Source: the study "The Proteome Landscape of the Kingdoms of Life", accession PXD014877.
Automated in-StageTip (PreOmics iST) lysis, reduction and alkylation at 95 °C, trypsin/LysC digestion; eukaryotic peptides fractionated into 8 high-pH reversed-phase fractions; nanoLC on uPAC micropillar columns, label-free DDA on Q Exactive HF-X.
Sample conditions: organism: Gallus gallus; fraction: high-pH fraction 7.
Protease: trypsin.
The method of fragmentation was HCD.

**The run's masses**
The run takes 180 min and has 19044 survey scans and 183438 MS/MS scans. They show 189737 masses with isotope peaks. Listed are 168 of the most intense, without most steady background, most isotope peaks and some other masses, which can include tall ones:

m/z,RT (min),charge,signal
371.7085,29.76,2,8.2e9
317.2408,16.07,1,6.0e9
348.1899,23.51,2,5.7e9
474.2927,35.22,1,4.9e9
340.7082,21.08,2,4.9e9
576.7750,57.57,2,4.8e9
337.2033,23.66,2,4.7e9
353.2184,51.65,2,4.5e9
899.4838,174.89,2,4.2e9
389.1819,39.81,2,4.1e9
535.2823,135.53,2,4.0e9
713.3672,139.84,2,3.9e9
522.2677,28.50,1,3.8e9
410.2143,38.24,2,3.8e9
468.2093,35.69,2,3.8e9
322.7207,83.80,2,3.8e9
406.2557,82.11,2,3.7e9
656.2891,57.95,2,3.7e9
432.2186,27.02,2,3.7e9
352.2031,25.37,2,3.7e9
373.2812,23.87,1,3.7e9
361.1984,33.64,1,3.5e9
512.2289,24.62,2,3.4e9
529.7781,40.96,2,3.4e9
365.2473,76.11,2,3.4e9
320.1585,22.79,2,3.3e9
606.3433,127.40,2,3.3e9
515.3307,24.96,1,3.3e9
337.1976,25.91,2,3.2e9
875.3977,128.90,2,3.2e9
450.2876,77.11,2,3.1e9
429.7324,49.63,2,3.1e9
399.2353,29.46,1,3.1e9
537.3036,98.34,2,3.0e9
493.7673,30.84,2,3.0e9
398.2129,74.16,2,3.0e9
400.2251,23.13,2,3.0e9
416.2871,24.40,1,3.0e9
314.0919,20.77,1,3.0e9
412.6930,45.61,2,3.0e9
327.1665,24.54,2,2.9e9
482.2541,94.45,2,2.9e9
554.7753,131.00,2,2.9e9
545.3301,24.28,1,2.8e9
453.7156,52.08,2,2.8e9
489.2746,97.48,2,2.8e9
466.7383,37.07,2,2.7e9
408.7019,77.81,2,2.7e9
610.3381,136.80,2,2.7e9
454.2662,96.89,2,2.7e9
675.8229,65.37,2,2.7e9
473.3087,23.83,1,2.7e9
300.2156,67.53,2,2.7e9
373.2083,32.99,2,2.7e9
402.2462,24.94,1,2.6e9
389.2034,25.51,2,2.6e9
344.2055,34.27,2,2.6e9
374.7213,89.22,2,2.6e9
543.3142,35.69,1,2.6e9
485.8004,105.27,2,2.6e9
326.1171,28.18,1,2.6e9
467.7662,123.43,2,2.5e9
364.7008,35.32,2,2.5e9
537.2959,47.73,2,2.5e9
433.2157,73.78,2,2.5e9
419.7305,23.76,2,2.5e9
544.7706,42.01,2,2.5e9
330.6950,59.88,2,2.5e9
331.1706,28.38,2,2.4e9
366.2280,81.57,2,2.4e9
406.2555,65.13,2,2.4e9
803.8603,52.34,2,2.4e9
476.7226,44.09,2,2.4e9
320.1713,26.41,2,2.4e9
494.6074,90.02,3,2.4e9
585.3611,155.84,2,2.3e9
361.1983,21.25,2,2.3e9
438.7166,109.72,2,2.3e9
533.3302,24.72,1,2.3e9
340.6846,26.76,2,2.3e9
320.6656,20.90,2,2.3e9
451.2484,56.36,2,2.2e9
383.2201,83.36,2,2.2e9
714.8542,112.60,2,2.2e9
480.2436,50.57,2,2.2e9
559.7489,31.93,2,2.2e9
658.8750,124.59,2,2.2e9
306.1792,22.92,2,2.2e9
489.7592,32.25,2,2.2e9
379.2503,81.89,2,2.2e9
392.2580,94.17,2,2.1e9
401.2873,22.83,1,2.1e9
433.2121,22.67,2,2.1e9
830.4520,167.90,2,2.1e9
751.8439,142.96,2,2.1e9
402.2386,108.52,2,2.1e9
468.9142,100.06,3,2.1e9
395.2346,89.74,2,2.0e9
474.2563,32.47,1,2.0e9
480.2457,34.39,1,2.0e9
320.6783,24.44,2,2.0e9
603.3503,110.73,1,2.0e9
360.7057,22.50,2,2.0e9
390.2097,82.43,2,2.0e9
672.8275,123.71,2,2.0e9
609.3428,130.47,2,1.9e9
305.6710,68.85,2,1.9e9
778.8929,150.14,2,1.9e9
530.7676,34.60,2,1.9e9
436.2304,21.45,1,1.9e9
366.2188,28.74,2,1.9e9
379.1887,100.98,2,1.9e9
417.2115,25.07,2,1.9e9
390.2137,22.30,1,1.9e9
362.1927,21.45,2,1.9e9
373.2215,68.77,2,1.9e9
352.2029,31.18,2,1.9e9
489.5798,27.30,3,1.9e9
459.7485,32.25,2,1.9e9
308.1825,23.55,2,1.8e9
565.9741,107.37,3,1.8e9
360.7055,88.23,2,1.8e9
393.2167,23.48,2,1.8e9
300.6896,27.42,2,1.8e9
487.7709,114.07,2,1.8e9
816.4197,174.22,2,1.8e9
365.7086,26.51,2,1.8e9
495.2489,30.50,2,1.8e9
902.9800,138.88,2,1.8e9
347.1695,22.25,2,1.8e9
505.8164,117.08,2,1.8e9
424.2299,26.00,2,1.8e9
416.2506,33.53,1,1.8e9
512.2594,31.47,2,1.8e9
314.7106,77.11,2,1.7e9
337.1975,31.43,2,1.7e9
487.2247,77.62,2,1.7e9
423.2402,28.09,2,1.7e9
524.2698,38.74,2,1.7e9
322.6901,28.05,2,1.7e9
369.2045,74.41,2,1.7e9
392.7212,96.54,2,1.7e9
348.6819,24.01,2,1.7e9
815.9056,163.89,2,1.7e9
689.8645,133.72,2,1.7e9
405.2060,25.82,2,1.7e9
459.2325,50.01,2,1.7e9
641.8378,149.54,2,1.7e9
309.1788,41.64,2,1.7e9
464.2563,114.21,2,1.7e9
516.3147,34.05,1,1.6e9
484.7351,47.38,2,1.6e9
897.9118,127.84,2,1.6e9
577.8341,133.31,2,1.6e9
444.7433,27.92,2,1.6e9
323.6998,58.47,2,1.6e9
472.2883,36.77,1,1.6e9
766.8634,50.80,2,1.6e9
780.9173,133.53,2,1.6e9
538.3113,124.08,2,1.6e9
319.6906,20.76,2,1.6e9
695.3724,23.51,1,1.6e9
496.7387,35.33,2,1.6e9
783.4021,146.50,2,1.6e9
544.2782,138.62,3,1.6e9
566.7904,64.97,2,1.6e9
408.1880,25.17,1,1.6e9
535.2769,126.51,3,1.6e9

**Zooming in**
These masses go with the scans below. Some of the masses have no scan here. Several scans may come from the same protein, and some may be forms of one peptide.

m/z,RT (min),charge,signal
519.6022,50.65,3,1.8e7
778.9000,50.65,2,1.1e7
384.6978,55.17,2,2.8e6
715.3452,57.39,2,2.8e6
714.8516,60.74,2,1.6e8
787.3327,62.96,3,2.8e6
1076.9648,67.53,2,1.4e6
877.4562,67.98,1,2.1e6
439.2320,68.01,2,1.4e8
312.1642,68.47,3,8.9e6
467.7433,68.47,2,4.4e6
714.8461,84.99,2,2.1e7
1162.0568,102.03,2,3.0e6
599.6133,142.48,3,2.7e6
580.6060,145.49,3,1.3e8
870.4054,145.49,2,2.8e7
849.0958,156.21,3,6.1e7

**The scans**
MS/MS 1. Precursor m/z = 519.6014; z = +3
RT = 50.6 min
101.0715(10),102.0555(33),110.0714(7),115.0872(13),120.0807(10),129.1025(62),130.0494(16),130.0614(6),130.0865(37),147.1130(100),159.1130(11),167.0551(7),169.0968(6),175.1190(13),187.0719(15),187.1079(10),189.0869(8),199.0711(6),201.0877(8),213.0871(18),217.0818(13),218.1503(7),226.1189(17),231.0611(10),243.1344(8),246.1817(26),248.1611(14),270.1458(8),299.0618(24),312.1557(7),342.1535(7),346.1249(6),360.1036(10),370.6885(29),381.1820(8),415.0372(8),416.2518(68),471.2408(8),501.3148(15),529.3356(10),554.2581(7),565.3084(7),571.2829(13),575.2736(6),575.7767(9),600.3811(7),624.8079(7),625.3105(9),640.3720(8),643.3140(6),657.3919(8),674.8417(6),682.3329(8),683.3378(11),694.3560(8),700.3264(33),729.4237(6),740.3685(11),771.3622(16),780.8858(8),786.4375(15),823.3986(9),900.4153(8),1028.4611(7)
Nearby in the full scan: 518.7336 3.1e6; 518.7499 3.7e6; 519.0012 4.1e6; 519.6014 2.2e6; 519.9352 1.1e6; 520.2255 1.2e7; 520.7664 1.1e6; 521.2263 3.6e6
Rank 1: KGDVGNEAEQIPATK
Est. probability: 0.99
Source protein: MYB binding protein 1a (MYBBP1A, A0A8V1AI99)
Marked peaks:
101.07  immonium Q
102.06  immonium E
129.10  y_1-H2O
130.09  y_1-NH3
147.11  y_1
169.10  b_2-NH3
248.16  y_2
270.15  int PAT
342.15  b_7-NH3++
416.25  y_4
529.34  y_5
554.26  b_6-NH3
571.28  b_6
640.37  y_6-NH3
657.39  y_6
700.33  b_7
771.36  b_8
786.44  y_7
900.42  b_9
1028.46  b_10

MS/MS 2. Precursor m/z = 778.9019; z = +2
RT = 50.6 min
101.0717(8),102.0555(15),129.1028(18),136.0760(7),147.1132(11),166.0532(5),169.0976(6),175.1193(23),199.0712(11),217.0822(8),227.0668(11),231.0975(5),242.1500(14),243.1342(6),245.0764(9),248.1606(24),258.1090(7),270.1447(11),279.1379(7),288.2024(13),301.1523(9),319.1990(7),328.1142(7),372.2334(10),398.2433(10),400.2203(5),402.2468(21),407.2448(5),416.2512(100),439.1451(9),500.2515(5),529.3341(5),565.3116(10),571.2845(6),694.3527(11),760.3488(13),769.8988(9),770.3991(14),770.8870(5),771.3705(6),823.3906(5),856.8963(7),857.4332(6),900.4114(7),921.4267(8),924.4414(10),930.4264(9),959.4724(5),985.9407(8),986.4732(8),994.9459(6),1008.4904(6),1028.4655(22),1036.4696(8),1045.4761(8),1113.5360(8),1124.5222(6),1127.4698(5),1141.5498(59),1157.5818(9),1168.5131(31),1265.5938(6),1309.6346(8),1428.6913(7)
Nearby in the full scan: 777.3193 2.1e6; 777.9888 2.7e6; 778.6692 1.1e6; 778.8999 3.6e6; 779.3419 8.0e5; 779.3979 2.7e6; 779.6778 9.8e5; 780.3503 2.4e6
The same neutral mass as scan 1, at another charge and at about the same time. The peaks in common include scan 1's b_6, b_8, b_9, b_10, y_1, y_2, y_4 and y_5.
Rank 1: KGDVGNEAEQIPATK
Est. probability: 0.99
Source protein: MYB binding protein 1a (MYBBP1A, A0A8V1AI99)
Marked peaks:
101.07  immonium Q
102.06  immonium E
129.10  y_1-H2O
147.11  y_1
169.10  b_2-NH3
242.15  int QI
248.16  y_2
258.11  int EQ
270.14  int PAT
301.15  b_3
319.20  y_3
398.24  y_4-H2O
400.22  b_4
416.25  y_4
529.33  y_5
571.28  b_6
769.90  parent-H2O++
770.40  parent-H2O++ isotope
771.37  b_8
900.41  b_9
1028.47  b_10
1124.52  b_11-NH3
1141.55  b_11
1157.58  y_11
1309.63  b_13
1428.69  y_14

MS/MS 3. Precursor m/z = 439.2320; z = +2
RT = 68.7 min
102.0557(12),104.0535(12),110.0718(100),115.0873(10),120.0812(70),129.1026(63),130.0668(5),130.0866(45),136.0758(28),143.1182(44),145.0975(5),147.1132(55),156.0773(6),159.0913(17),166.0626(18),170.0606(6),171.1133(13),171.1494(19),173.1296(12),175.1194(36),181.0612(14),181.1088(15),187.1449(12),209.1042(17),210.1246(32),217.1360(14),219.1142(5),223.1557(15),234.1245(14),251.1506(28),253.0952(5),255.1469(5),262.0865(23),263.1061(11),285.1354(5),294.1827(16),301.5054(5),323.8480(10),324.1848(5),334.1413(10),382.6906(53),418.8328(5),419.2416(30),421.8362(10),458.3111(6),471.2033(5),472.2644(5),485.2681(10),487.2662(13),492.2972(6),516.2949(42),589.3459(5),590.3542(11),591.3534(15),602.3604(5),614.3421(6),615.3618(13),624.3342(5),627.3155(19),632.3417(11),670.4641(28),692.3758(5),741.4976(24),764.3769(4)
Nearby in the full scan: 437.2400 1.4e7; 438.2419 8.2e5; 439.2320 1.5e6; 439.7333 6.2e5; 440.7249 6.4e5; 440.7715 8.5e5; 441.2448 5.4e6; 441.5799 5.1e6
Rank 1: LHDAFFK
Est. probability: 0.95
Source protein: Splicing factor 3B subunit 2 (SF3B2, Q13435, Homo sapiens)
Marked peaks:
110.07  immonium H
120.08  immonium F
129.10  y_1-H2O
130.09  y_1-NH3
147.11  y_1
219.11  b_4++
223.16  a_2
251.15  b_2
294.18  y_2
334.14  int DAF
382.69  y_6++
471.20  int HDAF
627.32  y_5
764.38  y_6

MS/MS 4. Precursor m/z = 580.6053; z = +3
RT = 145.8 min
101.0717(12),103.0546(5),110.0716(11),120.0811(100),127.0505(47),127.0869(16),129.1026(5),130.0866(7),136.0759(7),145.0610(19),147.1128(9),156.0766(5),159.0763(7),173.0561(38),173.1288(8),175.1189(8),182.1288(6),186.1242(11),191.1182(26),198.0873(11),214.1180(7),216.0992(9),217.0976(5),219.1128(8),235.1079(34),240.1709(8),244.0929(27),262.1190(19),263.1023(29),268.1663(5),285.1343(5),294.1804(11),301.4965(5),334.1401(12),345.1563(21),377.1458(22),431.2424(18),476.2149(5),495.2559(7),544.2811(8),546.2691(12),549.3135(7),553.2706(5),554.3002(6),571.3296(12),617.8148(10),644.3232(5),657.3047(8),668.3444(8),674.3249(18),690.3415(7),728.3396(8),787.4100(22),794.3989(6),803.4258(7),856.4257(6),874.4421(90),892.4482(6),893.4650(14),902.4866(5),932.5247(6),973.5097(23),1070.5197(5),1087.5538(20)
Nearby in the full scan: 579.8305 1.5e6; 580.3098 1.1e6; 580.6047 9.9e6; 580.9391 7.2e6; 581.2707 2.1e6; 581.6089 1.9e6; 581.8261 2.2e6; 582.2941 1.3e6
Rank 1: GDAFDFNVSLQDHFK
Est. probability: 0.99
Source protein: Adaptin ear-binding coat-associated protein 1 (NECAP1, Q8NC96, Homo sapiens)
Marked peaks:
101.07  immonium Q
110.07  immonium H
120.08  immonium F
129.10  y_1-H2O
130.09  y_1-NH3
145.06  a_2
147.11  y_1
173.06  b_2
186.12  int NV-CO
191.12  int AF-CO
214.12  int NV
216.10  a_3
219.11  int AF
235.11  int FD-CO
244.09  b_3
262.12  int FN
263.10  int FD
285.13  int HF
294.18  y_2
334.14  int DAF
377.15  int DFN
431.24  y_3
476.21  int DFNV
544.28  y_9++
546.27  y_4
617.81  y_10++
657.30  y_5-NH3
674.32  y_5
787.41  y_6
856.43  y_7-H2O
874.44  y_7
973.51  y_8
1070.52  y_9-NH3
1087.55  y_9

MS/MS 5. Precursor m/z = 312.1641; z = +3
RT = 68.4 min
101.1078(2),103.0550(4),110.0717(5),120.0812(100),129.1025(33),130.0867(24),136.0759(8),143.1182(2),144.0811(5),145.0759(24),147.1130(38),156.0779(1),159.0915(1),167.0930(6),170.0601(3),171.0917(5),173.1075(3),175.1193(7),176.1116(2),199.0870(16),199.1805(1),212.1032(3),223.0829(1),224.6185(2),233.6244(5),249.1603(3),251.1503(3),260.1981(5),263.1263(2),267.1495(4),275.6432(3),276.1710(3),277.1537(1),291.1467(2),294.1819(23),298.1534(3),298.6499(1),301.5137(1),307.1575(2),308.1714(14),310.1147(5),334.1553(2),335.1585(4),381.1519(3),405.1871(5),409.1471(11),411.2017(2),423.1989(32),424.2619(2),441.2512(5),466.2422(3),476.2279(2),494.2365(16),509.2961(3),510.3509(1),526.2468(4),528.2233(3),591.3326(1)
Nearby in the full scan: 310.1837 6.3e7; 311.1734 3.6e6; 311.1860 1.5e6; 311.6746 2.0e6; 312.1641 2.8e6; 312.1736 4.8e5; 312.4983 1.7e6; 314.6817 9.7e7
Compared with scan 3, this peptide measures about 57.02 Da heavier. Shared peaks include scan 3's y_1 and y_2. Moved by the same mass, divided by the ion's charge: scan 3's b_2 to 308.17, y_6++ to 411.20.
Rank 1: LH(+57.02)DAFFK
Est. probability: 0.70
Source protein: Splicing factor 3B subunit 2 (SF3B2, Q13435, Homo sapiens), if the peptide is right
Marked peaks:
101.11  immonium K
110.07  immonium H
120.08  immonium F
129.10  y_1-H2O
130.09  y_1-NH3
147.11  y_1
212.10  b_3++
276.17  y_2-H2O
277.15  y_2-NH3
294.18  y_2
308.17  b_2
310.11  int H(+57.02)D
381.15  int H(+57.02)DA
405.19  b_3-H2O
411.20  y_6++
423.20  b_3
441.25  y_3
466.24  a_4
476.23  b_4-H2O
494.24  b_4
528.22  int H(+57.02)DAF

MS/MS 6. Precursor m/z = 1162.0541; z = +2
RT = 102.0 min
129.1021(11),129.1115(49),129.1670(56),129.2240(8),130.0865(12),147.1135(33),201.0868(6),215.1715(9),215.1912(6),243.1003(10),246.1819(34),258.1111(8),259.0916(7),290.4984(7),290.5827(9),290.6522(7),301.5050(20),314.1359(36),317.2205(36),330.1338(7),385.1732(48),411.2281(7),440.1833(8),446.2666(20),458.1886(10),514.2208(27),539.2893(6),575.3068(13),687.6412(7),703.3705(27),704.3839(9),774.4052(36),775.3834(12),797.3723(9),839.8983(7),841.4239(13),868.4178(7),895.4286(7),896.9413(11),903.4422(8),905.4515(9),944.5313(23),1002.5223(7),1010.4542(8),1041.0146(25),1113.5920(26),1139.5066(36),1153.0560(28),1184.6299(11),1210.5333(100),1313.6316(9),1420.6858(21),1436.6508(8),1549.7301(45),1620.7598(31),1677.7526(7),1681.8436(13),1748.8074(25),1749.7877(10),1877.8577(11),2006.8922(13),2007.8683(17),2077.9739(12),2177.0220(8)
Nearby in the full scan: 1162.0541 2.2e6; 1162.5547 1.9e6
Rank 1: (+42.01)-AEAAEQPRDEAPLEAGAEEAVK
Est. probability: 0.99
Source protein: RAB, member of RAS oncogene family-like 2A (RABL2A, A0A8V0XNL0)
Marked peaks:
129.10  y_1-H2O
130.09  y_1-NH3
147.11  y_1
201.09  int EA
243.10  b_2
246.18  y_2
258.11  int EQ
259.09  int EE
314.14  b_3
317.22  y_3
330.13  int AEE
385.17  b_4
411.23  int EAPL
446.27  y_4
514.22  b_5
575.31  y_5
703.37  y_7
774.41  y_8
841.42  y_16++
895.43  b_8
896.94  y_17-NH3++
903.44  y_9
905.45  y_17++
1010.45  b_9
1041.01  y_20++
1113.59  y_11
1139.51  b_10
1153.06  parent-H2O++
1184.63  y_12
1210.53  b_11
1420.69  b_13
1549.73  b_14
1620.76  b_15
1677.75  b_16
1681.84  y_16
1748.81  b_17
1877.86  b_18
2006.89  b_19
2177.02  b_21

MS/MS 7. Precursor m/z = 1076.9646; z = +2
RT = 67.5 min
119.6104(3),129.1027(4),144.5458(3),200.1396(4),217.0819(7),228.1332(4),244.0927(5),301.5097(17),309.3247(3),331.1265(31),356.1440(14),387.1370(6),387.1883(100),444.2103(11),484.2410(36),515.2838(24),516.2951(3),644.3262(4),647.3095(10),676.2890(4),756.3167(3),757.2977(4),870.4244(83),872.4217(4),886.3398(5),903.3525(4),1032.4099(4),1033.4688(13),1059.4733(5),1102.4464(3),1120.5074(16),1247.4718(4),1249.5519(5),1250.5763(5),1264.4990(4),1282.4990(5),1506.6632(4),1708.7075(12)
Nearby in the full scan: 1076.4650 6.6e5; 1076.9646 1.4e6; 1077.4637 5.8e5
Rank 1: SENLSDQEESYPEEKPPSS as its M+1 isotope
Est. probability: 0.99
Source protein: RAB, member of RAS oncogene family-like 2A (RABL2A, A0A8V0XNL0)
Marked peaks:
200.14  int NL-CO
217.08  b_2
228.13  int NL
244.09  int EN
331.13  b_3
356.14  int PEE
387.19  y_4
444.21  b_4
484.24  int PEEK
515.28  y_5
644.33  y_6
756.32  b_7-H2O
757.30  b_7-NH3
870.42  y_8
886.34  b_8-NH3
903.35  b_8
1032.41  b_9
1033.47  y_9
1120.51  y_10
1249.55  y_11
1264.50  b_11-H2O
1282.50  b_11
1506.66  y_13
1708.71  y_15

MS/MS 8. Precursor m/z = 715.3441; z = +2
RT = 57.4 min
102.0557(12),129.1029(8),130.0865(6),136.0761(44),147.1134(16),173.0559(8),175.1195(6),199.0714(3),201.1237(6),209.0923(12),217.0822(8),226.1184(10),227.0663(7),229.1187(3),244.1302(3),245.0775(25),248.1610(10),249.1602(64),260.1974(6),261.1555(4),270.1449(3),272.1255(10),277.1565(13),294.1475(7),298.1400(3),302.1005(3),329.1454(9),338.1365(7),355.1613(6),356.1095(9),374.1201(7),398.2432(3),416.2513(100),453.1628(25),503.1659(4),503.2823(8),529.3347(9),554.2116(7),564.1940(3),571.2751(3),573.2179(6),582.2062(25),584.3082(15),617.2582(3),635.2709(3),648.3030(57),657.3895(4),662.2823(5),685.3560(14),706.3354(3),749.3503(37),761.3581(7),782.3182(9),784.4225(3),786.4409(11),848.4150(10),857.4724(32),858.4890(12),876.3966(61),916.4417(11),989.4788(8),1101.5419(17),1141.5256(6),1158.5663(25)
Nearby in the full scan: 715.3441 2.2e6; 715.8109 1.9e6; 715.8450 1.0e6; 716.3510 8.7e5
Relative to scan 1, the neutral mass is about 127.11 Da lighter. Shared peaks include scan 1's y_1, y_2, y_4, y_5, y_6 and y_7. Moved by the same mass: scan 1's b_7 to 573.22 (b_6 here).
Rank 1: GDVGN(+0.98)EAEQIPATK
Est. probability: 0.95
Source protein: MYB binding protein 1a (MYBBP1A, A0A8V1AI99)
Marked peaks:
102.06  immonium E
129.10  y_1-H2O
130.09  y_1-NH3
147.11  y_1
173.06  b_2
244.13  a_3
248.16  y_2
270.14  int PAT
272.13  b_3
302.10  int GN(+0.98)E
329.15  b_4
398.24  y_4-H2O
416.25  y_4
529.33  y_5
571.28  y_11-NH3++
573.22  b_6
657.39  y_6
706.34  parent-H2O++
786.44  y_7
857.47  y_8
1101.54  y_10
1141.53  y_11-NH3
1158.57  y_11

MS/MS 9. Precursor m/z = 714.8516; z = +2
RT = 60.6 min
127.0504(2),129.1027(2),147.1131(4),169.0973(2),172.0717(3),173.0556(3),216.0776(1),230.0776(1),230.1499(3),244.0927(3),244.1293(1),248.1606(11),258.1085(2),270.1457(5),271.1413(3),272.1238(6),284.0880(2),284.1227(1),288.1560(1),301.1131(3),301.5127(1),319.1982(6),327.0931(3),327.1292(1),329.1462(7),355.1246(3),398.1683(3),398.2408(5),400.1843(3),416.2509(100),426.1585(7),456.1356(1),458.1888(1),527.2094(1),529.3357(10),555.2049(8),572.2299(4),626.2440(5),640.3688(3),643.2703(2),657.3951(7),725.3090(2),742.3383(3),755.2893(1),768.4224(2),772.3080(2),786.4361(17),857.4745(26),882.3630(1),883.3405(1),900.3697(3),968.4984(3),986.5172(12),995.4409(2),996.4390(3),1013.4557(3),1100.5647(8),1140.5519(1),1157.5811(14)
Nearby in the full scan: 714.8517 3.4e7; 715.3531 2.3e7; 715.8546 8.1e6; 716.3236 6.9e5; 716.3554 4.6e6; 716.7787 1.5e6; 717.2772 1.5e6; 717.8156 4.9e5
Relative to scan 8, the neutral mass is about 0.99 Da lighter. Shared peaks include that scan's b_4, y_1, y_2, y_4, y_5, y_6, y_7 and y_8. Moved by the same mass: that scan's b_6 to 572.23, y_10 to 1100.56, y_11 to 1157.58.
Rank 1: GDVGNEAEQIPATK
Est. probability: 0.99
Source protein: MYB binding protein 1a (MYBBP1A, A0A8V1AI99)
Marked peaks:
129.10  y_1-H2O
147.11  y_1
169.10  int PA
172.07  int GN
173.06  b_2
230.15  y_2-H2O
244.09  int NE
244.13  a_3
248.16  y_2
258.11  int EQ
270.15  int PAT
271.14  int VGN
272.12  b_3
301.11  int GNE
319.20  y_3
329.15  b_4
398.24  y_4-H2O
400.18  int VGNE
416.25  y_4
426.16  b_5-NH3
458.19  int EAEQ
529.34  y_5
555.20  b_6-NH3
572.23  b_6
626.24  b_7-NH3
640.37  y_6-NH3
643.27  b_7
657.40  y_6
755.29  b_8-NH3
768.42  y_7-H2O
772.31  b_8
786.44  y_7
857.47  y_8
882.36  b_9-H2O
883.34  b_9-NH3
900.37  b_9
968.50  y_9-H2O
986.52  y_9
995.44  b_10-H2O
1013.46  b_10
1100.56  y_10
1140.55  y_11-NH3
1157.58  y_11

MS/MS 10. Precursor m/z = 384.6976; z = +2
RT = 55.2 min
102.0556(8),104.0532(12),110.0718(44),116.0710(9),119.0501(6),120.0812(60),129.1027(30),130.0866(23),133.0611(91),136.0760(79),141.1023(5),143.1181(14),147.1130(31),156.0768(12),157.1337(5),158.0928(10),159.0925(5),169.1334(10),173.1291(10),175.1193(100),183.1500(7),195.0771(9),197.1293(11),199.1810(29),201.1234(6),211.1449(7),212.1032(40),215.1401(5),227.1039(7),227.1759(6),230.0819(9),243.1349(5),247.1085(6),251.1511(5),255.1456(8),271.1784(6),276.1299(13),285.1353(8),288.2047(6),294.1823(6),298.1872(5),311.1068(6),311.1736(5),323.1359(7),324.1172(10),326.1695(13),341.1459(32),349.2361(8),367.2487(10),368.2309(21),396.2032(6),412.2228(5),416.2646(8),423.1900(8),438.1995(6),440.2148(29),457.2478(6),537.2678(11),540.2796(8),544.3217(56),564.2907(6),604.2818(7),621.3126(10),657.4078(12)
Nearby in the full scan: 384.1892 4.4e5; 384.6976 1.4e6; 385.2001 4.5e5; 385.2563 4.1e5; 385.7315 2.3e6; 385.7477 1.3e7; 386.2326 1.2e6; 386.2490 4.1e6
Rank 1: unknown

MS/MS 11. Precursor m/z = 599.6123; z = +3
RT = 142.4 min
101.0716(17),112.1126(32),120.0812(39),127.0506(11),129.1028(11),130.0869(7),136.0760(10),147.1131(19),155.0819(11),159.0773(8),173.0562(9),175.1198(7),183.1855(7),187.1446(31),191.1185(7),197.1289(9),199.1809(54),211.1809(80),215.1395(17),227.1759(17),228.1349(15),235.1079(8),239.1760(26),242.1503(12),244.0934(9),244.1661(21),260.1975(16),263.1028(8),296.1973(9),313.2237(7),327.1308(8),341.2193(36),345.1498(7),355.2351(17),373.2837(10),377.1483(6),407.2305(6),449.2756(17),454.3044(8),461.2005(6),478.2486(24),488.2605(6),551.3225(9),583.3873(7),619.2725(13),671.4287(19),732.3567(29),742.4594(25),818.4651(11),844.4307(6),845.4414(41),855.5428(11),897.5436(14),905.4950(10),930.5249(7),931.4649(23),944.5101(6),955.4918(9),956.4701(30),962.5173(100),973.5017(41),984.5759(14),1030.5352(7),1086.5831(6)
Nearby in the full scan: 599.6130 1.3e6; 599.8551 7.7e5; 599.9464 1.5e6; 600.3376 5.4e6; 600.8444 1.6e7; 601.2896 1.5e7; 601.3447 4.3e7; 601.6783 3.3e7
Rank 1: GDAFDFNVSLQDH(+57.02)FK
Est. probability: 0.40
Source protein: Adaptin ear-binding coat-associated protein 1 (NECAP1, Q8NC96, Homo sapiens), if the peptide is right
Marked peaks:
101.07  immonium Q
120.08  immonium F
129.10  y_1-H2O
130.09  y_1-NH3
147.11  y_1
173.06  b_2
244.09  b_3
488.26  y_3
844.43  y_6
931.46  y_7
1030.54  y_8

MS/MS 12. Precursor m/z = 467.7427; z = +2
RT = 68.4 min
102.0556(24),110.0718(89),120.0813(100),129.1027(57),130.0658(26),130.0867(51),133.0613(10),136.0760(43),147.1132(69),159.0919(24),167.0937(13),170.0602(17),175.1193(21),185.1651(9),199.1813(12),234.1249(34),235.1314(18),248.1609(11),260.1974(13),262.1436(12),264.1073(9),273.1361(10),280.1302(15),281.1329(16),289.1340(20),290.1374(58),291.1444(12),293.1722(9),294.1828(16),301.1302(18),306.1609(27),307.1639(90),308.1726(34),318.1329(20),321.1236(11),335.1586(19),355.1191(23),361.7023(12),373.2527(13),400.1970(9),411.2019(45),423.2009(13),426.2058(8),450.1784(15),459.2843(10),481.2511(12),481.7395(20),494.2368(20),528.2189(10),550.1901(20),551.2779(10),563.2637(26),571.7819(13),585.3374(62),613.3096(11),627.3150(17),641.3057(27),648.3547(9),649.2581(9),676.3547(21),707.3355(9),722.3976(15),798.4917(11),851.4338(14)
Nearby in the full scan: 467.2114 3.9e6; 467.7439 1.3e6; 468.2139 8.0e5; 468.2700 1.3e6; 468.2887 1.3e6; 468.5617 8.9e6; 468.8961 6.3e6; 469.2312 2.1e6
Against scan 3, this peptide measures about 57.02 Da heavier. Recurring here: that scan's y_1, y_2 and y_5. Moved by the same mass, divided by the ion's charge: that scan's b_2 to 308.17, y_6++ to 411.20.
Rank 1: LH(+57.02)DAFFK
Est. probability: 0.75
Source protein: Splicing factor 3B subunit 2 (SF3B2, Q13435, Homo sapiens), if the peptide is right
Marked peaks:
110.07  immonium H
120.08  immonium F
129.10  y_1-H2O
130.09  y_1-NH3
147.11  y_1
294.18  y_2
308.17  b_2
411.20  y_6++
423.20  b_3
494.24  b_4
528.22  int H(+57.02)DAF
613.31  a_5
627.32  y_5
641.31  b_5

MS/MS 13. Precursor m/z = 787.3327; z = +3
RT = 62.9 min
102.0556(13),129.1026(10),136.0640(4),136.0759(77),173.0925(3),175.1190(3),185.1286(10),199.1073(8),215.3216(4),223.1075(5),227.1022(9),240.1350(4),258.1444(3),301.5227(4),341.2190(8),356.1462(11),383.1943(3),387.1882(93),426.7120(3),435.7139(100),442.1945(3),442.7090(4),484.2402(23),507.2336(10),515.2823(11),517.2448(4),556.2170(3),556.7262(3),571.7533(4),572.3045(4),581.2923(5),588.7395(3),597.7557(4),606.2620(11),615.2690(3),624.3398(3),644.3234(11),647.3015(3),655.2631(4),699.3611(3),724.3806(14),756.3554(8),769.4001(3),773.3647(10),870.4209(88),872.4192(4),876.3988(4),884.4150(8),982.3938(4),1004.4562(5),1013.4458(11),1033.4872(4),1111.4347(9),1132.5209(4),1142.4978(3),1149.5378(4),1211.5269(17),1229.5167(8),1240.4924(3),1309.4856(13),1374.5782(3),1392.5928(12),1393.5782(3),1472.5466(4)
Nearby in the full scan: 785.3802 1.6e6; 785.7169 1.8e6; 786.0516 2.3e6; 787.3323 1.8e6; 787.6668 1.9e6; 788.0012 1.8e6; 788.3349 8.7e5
Rank 1: KSENLS(+79.97)DQEESYPEEKPPSS
Est. probability: 0.98
Source protein: RAB, member of RAS oncogene family-like 2A (RABL2A, A0A8V0XNL0)
Marked peaks:
102.06  immonium E
136.08  immonium Y
173.09  b_3++
199.11  b_2-NH3
227.10  int PE
258.14  y_5++
356.15  int PEE
387.19  y_4
426.71  y_8-H2O++
435.71  y_8++
442.19  b_4-NH3
442.71  b_8-H3PO4++
484.24  int PEEK
507.23  b_9-H3PO4++
515.28  y_5
517.24  y_9++
556.22  b_9++
571.75  b_10-H3PO4++
572.30  b_5
581.29  int PEEKP
615.27  b_11-H3PO4++
644.32  y_6
756.36  b_7-H3PO4
773.36  y_7
870.42  y_8
884.42  b_8-H3PO4
982.39  b_8
1013.45  b_9-H3PO4
1033.49  y_9
1111.43  b_9
1142.50  b_10-H3PO4
1229.52  b_11-H3PO4
1240.49  b_10
1309.49  b_11-H2O
1392.59  b_12-H3PO4
1472.55  b_12-H2O

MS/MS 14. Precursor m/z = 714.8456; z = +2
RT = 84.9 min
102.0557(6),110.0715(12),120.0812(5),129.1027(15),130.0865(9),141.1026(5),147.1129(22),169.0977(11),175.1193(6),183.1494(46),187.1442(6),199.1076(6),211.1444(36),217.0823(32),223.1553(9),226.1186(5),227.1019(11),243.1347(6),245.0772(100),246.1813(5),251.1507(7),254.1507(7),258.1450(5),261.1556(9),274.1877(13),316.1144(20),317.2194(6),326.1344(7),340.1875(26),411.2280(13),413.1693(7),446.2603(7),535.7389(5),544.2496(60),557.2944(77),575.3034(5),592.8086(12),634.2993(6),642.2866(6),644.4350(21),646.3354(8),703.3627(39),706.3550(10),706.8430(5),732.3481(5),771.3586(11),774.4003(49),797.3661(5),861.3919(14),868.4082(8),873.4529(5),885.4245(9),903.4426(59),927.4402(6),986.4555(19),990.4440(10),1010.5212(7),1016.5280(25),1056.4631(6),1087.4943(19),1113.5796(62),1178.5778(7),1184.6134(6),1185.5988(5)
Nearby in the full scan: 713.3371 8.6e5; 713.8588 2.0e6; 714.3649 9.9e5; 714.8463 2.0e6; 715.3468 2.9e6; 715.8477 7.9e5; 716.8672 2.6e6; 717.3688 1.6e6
Relative to scan 6, this peptide measures about 894.42 Da lighter. Shared peaks include scan 6's y_3, y_4, y_5, y_7, y_8, y_9, y_11 and y_12. Moved by the same mass: scan 6's b_11 to 316.11 (b_3 here).
Rank 1: DEAPLEAGAEEAVK
Est. probability: 0.99
Source protein: RAB, member of RAS oncogene family-like 2A (RABL2A, A0A8V0XNL0)
Marked peaks:
102.06  immonium E
129.10  y_1-H2O
130.09  y_1-NH3
141.10  int AP-CO
147.11  y_1
169.10  int AP
183.15  int PL-CO
211.14  int PL
217.08  a_2
243.13  int LE
245.08  b_2
246.18  y_2
316.11  b_3
317.22  y_3
340.19  int PLE
413.17  b_4
446.26  y_4
557.29  y_11++
575.30  y_5
592.81  y_12++
646.34  y_6
703.36  y_7
774.40  y_8
885.42  y_9-H2O
903.44  y_9
1016.53  y_10
1113.58  y_11
1184.61  y_12

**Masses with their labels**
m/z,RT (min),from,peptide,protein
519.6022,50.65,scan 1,KGDVGNEAEQIPATK,MYBBP1A
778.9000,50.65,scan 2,KGDVGNEAEQIPATK,MYBBP1A
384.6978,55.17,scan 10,unknown,-
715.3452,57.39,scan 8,GDVGN(+0.98)EAEQIPATK,MYBBP1A
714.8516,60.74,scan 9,GDVGNEAEQIPATK,MYBBP1A
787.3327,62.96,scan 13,KSENLS(+79.97)DQEESYPEEKPPSS,RABL2A
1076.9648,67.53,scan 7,SENLSDQEESYPEEKPPSS as its M+1 isotope,RABL2A
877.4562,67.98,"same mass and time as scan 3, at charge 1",LHDAFFK,SF3B2
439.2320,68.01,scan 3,LHDAFFK,SF3B2
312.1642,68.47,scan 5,LH(+57.02)DAFFK (uncertain),"SF3B2, if the peptide is right"
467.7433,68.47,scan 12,LH(+57.02)DAFFK (uncertain),"SF3B2, if the peptide is right"
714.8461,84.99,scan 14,DEAPLEAGAEEAVK,RABL2A
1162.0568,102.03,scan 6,(+42.01)-AEAAEQPRDEAPLEAGAEEAVK,RABL2A
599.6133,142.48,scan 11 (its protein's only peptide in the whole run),GDAFDFNVSLQDH(+57.02)FK (only a guess),"NECAP1, if the peptide is right (rests on one peptide)"
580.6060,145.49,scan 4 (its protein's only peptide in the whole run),GDAFDFNVSLQDHFK,NECAP1 (rests on one peptide)
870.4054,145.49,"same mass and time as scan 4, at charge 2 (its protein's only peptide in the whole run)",GDAFDFNVSLQDHFK,NECAP1 (rests on one peptide)
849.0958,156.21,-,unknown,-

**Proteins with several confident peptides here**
- Scans 1, 2, 8 and 9: 2 peptides of MYB binding protein 1a (MYBBP1A, A0A8V1AI99). These scans cover residues 1272-1286 of its 1317 residues.
- Scans 6, 7, 13 and 14: 4 peptides of RAB, member of RAS oncogene family-like 2A (RABL2A, A0A8V0XNL0). These scans cover residues 2-23 and 284-303 of its 303 residues.